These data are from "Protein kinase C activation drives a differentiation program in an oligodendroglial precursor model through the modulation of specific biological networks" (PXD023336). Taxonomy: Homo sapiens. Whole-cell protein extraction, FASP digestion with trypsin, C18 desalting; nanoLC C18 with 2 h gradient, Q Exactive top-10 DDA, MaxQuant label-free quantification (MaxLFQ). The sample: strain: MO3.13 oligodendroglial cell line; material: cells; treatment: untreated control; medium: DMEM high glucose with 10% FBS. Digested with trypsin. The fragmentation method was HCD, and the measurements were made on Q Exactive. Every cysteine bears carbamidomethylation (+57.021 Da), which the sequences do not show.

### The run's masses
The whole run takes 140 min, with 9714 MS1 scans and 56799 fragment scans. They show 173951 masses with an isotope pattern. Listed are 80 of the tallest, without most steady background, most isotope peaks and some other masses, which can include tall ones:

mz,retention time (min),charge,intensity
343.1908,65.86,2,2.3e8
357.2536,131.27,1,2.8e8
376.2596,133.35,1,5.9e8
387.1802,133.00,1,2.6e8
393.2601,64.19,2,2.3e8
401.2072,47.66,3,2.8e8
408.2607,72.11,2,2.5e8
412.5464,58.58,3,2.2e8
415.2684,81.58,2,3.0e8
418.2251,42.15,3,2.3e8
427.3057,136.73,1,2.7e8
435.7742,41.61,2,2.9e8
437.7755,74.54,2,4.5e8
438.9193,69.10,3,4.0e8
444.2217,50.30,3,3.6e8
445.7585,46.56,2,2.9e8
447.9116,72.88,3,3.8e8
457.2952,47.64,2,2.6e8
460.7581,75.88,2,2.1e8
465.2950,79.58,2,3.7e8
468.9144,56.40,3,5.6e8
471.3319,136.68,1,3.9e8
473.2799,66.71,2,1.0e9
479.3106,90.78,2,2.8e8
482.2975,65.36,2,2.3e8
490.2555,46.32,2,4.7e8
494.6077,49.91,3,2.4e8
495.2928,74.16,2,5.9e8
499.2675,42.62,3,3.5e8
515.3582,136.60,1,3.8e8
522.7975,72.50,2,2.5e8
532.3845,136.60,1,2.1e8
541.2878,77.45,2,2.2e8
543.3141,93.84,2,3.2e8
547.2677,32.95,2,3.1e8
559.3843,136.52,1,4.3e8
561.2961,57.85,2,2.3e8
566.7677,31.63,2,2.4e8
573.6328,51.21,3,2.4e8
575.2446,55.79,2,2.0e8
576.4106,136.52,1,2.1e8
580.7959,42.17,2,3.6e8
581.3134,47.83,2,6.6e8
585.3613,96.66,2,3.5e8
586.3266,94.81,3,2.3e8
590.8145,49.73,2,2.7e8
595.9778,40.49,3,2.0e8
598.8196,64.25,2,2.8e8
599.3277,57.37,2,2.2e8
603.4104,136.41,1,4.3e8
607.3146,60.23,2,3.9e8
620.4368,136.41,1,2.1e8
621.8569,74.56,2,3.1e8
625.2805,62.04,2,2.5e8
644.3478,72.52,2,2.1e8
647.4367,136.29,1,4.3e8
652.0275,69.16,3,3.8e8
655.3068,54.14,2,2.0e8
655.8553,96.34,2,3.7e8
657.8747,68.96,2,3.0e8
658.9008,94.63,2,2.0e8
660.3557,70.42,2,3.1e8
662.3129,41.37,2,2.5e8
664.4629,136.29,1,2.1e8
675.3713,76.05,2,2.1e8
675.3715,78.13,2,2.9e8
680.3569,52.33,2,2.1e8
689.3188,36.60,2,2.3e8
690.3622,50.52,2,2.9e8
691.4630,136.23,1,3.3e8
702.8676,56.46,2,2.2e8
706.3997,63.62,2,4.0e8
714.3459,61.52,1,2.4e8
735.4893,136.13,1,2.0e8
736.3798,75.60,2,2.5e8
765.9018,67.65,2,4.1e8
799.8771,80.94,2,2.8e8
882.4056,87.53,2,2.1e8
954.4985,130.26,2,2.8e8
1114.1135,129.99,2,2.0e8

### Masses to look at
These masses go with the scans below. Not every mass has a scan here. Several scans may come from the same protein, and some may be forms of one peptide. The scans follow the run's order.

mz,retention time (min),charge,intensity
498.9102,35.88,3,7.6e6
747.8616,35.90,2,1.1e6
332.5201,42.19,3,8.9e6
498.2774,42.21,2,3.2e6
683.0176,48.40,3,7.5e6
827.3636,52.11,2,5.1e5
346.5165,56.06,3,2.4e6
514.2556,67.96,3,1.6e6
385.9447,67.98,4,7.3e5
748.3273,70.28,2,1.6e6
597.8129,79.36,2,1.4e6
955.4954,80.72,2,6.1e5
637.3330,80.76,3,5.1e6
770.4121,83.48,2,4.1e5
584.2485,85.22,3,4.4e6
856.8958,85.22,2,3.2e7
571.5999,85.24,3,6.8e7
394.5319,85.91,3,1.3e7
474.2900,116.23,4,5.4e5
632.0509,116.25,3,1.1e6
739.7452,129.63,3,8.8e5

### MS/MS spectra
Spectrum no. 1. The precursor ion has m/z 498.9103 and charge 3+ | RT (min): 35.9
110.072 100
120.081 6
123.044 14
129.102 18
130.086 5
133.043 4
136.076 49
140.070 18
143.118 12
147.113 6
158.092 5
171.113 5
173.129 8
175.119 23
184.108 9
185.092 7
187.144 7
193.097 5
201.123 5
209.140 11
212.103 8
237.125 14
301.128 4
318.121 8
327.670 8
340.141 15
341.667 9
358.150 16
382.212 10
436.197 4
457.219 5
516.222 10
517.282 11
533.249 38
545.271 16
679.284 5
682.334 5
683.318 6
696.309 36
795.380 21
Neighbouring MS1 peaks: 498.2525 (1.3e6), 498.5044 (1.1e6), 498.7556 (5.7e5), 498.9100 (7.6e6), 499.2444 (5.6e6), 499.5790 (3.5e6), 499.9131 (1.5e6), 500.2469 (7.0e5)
Interpretation: QTLGYHVYPTCR
Posterior probability: 0.90
Lower-ranked matches: none close
Fragment ions: 110.072 is immonium H | 136.076 is immonium Y | 533.249 is y4 | 696.309 is y5 | 175.119 is y1 | 795.380 is y6 | 358.150 is int(GYH) | 545.271 is b5-H2O | 143.118 is int(LG-CO) | 516.222 is y4-NH3 | 341.667 is b6-H2O++ | 212.103 is b2-H2O | 318.121 is y2-NH3 | 683.318 is b6-NH3 | 682.334 is b6-H2O | 457.219 is int(GYHV) | 158.092 is y1-NH3 | 171.113 is int(LG) | 679.284 is y5-NH3 | 436.197 is y3 | 301.128 is int(YH) | 133.043 is immonium C(cam)

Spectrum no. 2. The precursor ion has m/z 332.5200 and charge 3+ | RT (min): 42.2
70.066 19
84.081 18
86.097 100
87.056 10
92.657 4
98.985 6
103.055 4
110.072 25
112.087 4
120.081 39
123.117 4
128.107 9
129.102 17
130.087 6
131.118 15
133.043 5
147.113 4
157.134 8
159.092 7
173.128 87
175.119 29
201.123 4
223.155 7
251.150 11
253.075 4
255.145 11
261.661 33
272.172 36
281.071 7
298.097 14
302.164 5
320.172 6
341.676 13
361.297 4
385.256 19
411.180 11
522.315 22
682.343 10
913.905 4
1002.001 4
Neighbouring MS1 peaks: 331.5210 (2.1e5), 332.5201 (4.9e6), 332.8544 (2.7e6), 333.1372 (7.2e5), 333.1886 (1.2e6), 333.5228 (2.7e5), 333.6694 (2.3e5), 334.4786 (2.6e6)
Interpretation: SLLCHLPR
Posterior probability: 0.99
Lower-ranked matches: none close
Fragment ions: 86.097 is immonium L/I | 173.128 is a2 | 272.172 is y2 | 261.661 is y4++ | 175.119 is y1 | 110.072 is immonium H | 522.315 is y4 | 70.066 is immonium P | 385.256 is y3 | 298.097 is int(CH) | 341.676 is y5++ | 411.180 is int(LCH) | 255.145 is y2-NH3 | 251.150 is int(HL) | 682.343 is y5 | 223.155 is int(HL-CO) | 133.043 is immonium C(cam) | 201.123 is b2 | 112.087 is immonium R-NH3

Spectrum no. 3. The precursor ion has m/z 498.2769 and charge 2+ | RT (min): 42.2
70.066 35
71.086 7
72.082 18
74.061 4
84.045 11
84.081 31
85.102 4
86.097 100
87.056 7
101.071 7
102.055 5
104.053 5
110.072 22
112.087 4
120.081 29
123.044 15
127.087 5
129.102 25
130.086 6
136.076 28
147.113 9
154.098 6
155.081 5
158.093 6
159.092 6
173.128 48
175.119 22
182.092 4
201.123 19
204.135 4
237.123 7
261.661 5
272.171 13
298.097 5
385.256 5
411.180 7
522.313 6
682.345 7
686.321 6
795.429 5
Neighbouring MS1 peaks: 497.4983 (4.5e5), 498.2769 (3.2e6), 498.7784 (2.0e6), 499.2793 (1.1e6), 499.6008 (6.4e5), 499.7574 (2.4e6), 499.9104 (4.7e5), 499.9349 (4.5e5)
The same neutral mass as scan 2, at another charge and at about the same time. Recurring here: that scan's b2, y1, y2, y3, y4, y4++ and y5.
Interpretation: SLLCHLPR
Posterior probability: 0.99
Lower-ranked matches: none close
Fragment ions: 86.097 is immonium L/I | 173.128 is a2 | 70.066 is immonium P | 110.072 is immonium H | 175.119 is y1 | 201.123 is b2 | 272.171 is y2 | 682.345 is y5 | 411.180 is int(LCH) | 522.313 is y4 | 158.093 is y1-NH3 | 385.256 is y3 | 261.661 is y4++ | 298.097 is int(CH) | 795.429 is y6 | 112.087 is immonium R-NH3

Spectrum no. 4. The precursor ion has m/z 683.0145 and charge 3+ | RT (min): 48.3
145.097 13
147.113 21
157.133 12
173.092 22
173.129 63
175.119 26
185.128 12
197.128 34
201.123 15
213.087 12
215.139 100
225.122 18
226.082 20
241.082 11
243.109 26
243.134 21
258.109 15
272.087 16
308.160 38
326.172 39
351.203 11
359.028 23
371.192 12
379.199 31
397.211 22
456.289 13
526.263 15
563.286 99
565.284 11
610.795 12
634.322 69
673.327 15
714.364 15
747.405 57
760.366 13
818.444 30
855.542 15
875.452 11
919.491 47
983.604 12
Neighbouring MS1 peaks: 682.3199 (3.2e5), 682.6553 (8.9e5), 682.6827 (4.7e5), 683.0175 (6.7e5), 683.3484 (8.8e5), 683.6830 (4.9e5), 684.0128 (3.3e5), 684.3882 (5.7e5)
Interpretation: QEGLDLTGTAATATSFAAPPK
Posterior probability: 0.60
Lower-ranked matches: none close
Fragment ions: 818.444 is y8 | 147.113 is y1 | 258.109 is b2 | 241.082 is b2-NH3

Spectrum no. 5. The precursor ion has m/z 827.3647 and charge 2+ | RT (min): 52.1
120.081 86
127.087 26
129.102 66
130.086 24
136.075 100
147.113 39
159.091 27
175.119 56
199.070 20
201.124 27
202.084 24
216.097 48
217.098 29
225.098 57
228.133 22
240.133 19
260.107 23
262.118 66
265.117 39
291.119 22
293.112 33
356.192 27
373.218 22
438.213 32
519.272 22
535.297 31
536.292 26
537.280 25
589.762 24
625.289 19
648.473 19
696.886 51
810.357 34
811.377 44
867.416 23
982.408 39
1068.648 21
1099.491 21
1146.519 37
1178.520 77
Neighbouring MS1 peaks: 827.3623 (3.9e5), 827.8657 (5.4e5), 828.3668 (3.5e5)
Interpretation: YESQTSFGSMYPTR
Posterior probability: 0.90
Lower-ranked matches: none close
Fragment ions: 136.075 is immonium Y | 120.081 is immonium F | 175.119 is y1 | 811.377 is y7 | 265.117 is a2 | 1146.519 is y10 | 293.112 is b2 | 356.192 is y3-NH3 | 373.218 is y3

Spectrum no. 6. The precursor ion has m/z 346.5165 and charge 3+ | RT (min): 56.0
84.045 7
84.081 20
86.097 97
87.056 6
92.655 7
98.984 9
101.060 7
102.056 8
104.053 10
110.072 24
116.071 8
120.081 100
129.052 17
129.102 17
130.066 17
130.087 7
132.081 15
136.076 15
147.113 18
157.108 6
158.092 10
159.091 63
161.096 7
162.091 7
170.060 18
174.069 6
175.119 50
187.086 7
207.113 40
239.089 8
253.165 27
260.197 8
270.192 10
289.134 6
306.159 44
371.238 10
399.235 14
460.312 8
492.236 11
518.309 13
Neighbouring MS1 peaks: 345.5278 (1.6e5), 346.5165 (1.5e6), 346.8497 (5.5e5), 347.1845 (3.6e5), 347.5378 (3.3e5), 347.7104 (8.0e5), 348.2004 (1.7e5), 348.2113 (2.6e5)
Interpretation: LREFWMR
Posterior probability: 0.99
Lower-ranked matches: none close
Fragment ions: 120.081 is immonium F | 86.097 is immonium L/I | 159.091 is immonium W | 175.119 is y1 | 306.159 is y2 | 253.165 is b2-NH3 | 399.235 is b3 | 492.236 is y3 | 371.238 is a3 | 270.192 is b2 | 104.053 is immonium M | 158.092 is y1-NH3 | 102.056 is immonium E | 84.045 is immonium E-H2O | 289.134 is y2-NH3 | 157.108 is y1-H2O

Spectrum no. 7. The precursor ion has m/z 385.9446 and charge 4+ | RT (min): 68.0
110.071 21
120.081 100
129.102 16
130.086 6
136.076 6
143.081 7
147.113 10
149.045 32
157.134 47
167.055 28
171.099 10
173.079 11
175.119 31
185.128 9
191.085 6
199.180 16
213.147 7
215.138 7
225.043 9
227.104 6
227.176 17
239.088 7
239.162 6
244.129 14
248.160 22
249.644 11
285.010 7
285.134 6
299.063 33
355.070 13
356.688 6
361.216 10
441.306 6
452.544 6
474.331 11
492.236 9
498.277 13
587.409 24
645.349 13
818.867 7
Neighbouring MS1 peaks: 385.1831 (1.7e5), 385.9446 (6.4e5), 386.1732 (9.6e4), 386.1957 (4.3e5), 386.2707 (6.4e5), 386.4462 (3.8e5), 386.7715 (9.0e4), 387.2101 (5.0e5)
Interpretation: KDSVFTSMFHSVR
Posterior probability: 0.90
Lower-ranked matches: none close
Fragment ions: 120.081 is immonium F | 175.119 is y1 | 110.071 is immonium H | 244.129 is b2 | 645.349 is y5 | 498.277 is y4 | 249.644 is y4++ | 361.216 is y3 | 227.104 is b2-NH3

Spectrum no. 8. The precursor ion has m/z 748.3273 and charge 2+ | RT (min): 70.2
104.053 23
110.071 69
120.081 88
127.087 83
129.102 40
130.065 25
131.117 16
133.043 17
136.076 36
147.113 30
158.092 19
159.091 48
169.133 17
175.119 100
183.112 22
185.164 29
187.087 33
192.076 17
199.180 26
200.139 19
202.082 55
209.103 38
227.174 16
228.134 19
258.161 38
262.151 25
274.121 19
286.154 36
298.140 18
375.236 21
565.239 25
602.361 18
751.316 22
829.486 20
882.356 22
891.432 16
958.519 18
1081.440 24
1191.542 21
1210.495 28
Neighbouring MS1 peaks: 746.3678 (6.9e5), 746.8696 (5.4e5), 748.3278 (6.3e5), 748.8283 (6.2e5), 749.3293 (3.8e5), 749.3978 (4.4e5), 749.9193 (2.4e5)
Interpretation: VWEAQMWTCER
Posterior probability: 0.99
Lower-ranked matches: none close
Fragment ions: 175.119 is y1 | 159.091 is immonium W | 258.161 is a2 | 286.154 is b2 | 1210.495 is y9 | 565.239 is y4 | 104.053 is immonium M | 751.316 is y5 | 882.356 is y6 | 158.092 is y1-NH3 | 133.043 is immonium C(cam)

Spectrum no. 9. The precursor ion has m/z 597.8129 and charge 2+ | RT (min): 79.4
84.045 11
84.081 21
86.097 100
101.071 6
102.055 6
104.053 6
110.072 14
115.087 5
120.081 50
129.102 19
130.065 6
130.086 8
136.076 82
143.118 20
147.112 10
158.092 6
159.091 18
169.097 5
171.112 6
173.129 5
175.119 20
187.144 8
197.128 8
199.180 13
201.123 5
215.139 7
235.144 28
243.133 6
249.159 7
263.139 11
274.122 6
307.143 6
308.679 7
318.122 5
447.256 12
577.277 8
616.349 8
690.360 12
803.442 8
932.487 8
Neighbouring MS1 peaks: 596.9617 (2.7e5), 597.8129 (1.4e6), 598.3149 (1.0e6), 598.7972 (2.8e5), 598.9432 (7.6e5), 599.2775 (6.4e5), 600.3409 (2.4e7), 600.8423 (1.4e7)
Interpretation: VYEILELCR
Posterior probability: 0.99
Lower-ranked matches: none close
Fragment ions: 86.097 is immonium L/I | 136.076 is immonium Y | 235.144 is a2 | 175.119 is y1 | 690.360 is y5 | 263.139 is b2 | 84.045 is immonium E-H2O | 577.277 is y4 | 803.442 is y6 | 932.487 is y7 | 215.139 is int(EI-CO) | 102.055 is immonium E | 243.133 is int(EI) | 158.092 is y1-NH3 | 274.122 is int(LC) | 318.122 is y2-NH3

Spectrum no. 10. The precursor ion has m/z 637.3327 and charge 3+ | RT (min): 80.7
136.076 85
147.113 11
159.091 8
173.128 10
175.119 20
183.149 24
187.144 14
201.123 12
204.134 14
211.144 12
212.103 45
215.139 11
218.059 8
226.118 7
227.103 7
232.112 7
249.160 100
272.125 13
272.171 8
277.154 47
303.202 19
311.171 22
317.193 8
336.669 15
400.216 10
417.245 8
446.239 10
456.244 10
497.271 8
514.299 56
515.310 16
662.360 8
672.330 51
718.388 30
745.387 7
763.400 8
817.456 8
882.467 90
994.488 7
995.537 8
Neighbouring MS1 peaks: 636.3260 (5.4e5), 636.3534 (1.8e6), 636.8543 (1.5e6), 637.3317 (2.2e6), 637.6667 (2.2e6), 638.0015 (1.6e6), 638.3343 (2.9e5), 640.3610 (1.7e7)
Interpretation: YKDGVVTIGCVGFPNVGK
Posterior probability: 0.99
Lower-ranked matches: none close
Fragment ions: 136.076 is immonium Y | 514.299 is y5 | 718.388 is y7 | 311.171 is int(PNV) | 303.202 is y3 | 204.134 is y2 | 272.125 is int(DGV) | 147.113 is y1 | 400.216 is y4-NH3 | 417.245 is y4 | 763.400 is b7 | 817.456 is y8 | 497.271 is y5-NH3 | 745.387 is b7-H2O
Probable co-eluting peptide: IYIPLPEEAAR, 2+, precursor 636.35. Ions: 175.119 is y1 | 277.154 is b2 | 317.193 is y3 | 446.239 is y4 | 672.330 is y6 | 882.467 is y8

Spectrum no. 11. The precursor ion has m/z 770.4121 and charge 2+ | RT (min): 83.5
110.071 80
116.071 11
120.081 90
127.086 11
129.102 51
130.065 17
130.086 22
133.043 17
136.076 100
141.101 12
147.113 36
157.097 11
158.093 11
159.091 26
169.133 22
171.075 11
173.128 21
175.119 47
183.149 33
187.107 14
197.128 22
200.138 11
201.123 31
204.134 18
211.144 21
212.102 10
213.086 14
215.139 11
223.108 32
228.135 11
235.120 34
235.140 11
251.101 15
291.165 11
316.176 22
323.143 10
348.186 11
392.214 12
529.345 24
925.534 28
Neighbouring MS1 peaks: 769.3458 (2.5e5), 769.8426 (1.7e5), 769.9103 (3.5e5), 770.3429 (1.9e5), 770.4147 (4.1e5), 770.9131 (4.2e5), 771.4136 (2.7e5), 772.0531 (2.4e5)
Interpretation: HPVCLLVLGMAGSGK selected as M+1
Posterior probability: 0.75
Lower-ranked matches: none close
Fragment ions: 110.071 is immonium H | 129.102 is y1-H2O | 147.113 is y1 | 235.120 is b2 | 130.086 is y1-NH3 | 316.176 is b3-H2O | 204.134 is y2 | 133.043 is immonium C(cam) | 187.107 is y2-NH3 | 291.165 is y3 | 348.186 is y4

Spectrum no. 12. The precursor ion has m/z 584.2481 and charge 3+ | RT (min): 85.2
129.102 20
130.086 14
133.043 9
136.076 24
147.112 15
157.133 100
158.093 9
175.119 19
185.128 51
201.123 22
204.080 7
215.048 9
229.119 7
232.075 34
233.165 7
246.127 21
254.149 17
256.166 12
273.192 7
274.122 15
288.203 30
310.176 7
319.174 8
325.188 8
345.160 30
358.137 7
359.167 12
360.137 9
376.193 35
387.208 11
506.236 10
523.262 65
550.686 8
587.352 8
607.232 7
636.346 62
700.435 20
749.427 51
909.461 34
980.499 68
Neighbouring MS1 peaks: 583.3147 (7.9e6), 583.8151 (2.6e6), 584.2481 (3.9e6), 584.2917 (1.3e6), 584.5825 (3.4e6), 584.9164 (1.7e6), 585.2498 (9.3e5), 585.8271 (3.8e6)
Interpretation: DLISHDEMFSDIYK with a calcium ion in place of two protons (+37.947 Da) (unlocalised)
Posterior probability: 0.40
Lower-ranked matches: none close
Fragment ions: 136.076 is immonium Y | 201.123 is a2 | 129.102 is y1-H2O | 147.112 is y1 | 130.086 is y1-NH3 | 360.137 is b6++ | 229.119 is b2 | 310.176 is y2 | 607.232 is b10++

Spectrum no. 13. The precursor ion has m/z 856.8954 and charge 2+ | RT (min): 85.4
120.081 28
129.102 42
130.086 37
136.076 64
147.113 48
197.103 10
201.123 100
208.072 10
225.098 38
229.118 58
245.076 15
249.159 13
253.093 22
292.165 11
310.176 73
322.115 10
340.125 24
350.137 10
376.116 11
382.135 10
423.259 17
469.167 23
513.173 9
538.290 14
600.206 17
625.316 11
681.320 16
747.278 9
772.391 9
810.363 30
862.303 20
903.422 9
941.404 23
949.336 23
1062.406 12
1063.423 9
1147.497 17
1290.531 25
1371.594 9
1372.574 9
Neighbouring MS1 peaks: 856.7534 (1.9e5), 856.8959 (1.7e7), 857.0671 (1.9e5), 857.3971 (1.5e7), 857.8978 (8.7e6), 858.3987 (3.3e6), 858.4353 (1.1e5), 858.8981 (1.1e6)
Interpretation: DLISHDEMFSDIYK
Posterior probability: 0.99
Lower-ranked matches: none close
Fragment ions: 201.123 is a2 | 310.176 is y2 | 136.076 is immonium Y | 229.118 is b2 | 147.113 is y1 | 129.102 is y1-H2O | 225.098 is int(SH) | 130.086 is y1-NH3 | 810.363 is b7 | 120.081 is immonium F | 1290.531 is b11 | 340.125 is int(SHD) | 469.167 is int(SHDE) | 941.404 is b8 | 253.093 is int(HD) | 423.259 is y3 | 1147.497 is y9 | 681.320 is b6 | 245.076 is int(DE) | 538.290 is y4 | 292.165 is y2-H2O | 376.116 is int(DEM) | 625.316 is y5 | 382.135 is int(HDE) | 197.103 is int(SH-CO) | 322.115 is int(SHD-H2O) | 350.137 is int(FSD) | 772.391 is y6 | 1371.594 is y11 | 903.422 is y7 | 513.173 is int(HDEM)

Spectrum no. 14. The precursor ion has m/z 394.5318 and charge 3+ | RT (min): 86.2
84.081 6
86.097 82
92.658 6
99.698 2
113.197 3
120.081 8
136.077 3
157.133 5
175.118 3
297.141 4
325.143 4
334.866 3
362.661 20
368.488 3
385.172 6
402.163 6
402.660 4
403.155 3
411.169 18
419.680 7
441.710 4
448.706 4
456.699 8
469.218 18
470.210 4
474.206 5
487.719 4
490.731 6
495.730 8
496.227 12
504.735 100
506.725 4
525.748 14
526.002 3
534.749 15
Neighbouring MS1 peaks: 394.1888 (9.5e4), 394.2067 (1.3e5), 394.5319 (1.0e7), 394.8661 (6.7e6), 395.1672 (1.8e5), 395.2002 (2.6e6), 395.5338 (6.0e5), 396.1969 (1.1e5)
Interpretation: IRREQQSAR with a calcium ion in place of two protons (+37.947 Da); the site is not settled
Posterior probability: 0.90
Lower-ranked matches: none close
Fragment ions: 86.097 is immonium L/I | 534.749 is y8++ | 525.748 is y8-H2O++ | 495.730 is b8-NH3++ | 456.699 is y7++ | 297.141 is b4++ | 175.118 is y1

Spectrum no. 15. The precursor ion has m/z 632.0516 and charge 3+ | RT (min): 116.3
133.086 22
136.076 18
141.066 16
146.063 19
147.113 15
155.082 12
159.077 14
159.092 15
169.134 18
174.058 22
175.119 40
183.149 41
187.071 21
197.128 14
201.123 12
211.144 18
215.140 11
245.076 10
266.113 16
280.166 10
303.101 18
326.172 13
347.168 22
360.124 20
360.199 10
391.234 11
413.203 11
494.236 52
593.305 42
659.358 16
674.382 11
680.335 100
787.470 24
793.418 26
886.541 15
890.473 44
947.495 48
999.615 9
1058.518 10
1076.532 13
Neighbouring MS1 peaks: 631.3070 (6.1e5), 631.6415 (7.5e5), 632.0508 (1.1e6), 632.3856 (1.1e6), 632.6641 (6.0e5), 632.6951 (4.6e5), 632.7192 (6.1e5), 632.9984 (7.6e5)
Interpretation: KLPVESIQIVLEELRK
Posterior probability: 0.90
Lower-ranked matches: none close
Fragment ions: 787.470 is y6 | 211.144 is b4-NH3++ | 147.113 is y1 | 886.541 is y7 | 674.382 is y5 | 999.615 is y8

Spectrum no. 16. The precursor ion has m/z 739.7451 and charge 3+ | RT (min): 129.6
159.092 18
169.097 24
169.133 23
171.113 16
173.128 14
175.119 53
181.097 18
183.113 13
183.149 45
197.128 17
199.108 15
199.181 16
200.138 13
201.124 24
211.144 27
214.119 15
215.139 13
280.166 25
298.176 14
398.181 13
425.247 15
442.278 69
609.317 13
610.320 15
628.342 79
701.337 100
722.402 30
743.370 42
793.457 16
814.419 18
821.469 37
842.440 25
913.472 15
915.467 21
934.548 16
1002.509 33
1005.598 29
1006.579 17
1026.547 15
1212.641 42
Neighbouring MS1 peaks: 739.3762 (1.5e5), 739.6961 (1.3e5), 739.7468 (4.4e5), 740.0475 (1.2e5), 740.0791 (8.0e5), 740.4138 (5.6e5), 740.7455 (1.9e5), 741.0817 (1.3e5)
Interpretation: GIHGPFLVIAPLSTIPNWER
Posterior probability: 0.99
Lower-ranked matches: none close
Fragment ions: 701.337 is y5 | 175.119 is y1 | 183.149 is int(PL-CO) | 1212.641 is y10 | 821.469 is b8 | 1002.509 is y8 | 722.402 is b7 | 1005.598 is b10 | 211.144 is int(PL) | 280.166 is int(PLS-H2O) | 169.097 is int(AP) | 201.124 is int(LS) | 915.467 is y7 | 814.419 is y6 | 159.092 is immonium W | 197.128 is int(TI-H2O) | 934.548 is b9 | 171.113 is b2 | 173.128 is int(LS-CO) | 298.176 is int(PLS) | 183.113 is int(LS-H2O) | 609.317 is b6 | 398.181 is int(PNW) | 215.139 is int(TI)

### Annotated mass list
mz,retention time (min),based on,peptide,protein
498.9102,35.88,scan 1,QTLGYHVYPTCR,NRDC
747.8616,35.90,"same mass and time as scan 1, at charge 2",QTLGYHVYPTCR,NRDC
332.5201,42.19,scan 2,SLLCHLPR,DDX56
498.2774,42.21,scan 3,SLLCHLPR,DDX56
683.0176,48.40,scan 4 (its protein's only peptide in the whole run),QEGLDLTGTAATATSFAAPPK (uncertain),"FOXP4, if the peptide is right (rests on one peptide)"
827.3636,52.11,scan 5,YESQTSFGSMYPTR,CXXC1
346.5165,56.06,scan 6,LREFWMR,NRDC
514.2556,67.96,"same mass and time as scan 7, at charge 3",KDSVFTSMFHSVR,URB2
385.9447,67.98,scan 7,KDSVFTSMFHSVR,URB2
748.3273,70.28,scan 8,VWEAQMWTCER,AAAS
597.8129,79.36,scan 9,VYEILELCR,UBE3A
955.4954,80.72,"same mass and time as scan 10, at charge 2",YKDGVVTIGCVGFPNVGK,GNL1
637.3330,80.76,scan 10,YKDGVVTIGCVGFPNVGK,GNL1
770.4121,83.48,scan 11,HPVCLLVLGMAGSGK selected as M+1 (uncertain),"GPN1, if the peptide is right"
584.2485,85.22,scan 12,DLISHDEMFSDIYK with a calcium ion in place of two protons (+37.947 Da) (unlocalised) (only a guess),"TPT1, if the peptide is right"
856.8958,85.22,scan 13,DLISHDEMFSDIYK,TPT1
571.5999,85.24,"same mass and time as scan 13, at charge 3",DLISHDEMFSDIYK,TPT1
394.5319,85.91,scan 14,"IRREQQSAR, carrying a calcium ion in place of two protons (+37.947 Da) at an undetermined site",CXXC1
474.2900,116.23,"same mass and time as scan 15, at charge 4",KLPVESIQIVLEELRK,VPS25
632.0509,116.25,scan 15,KLPVESIQIVLEELRK,VPS25
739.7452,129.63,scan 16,GIHGPFLVIAPLSTIPNWER,CHD7

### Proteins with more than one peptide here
- Scans 1 and 6: 2 peptides of Nardilysin (NRDC, O43847). These scans cover residues 366-372 and 956-967 of its 1151 residues.
- Scans 5 and 14: 2 peptides of CXXC-type zinc finger protein 1 (CXXC1, Q9P0U4). These scans cover residues 433-441 and 509-522 of its 656 residues.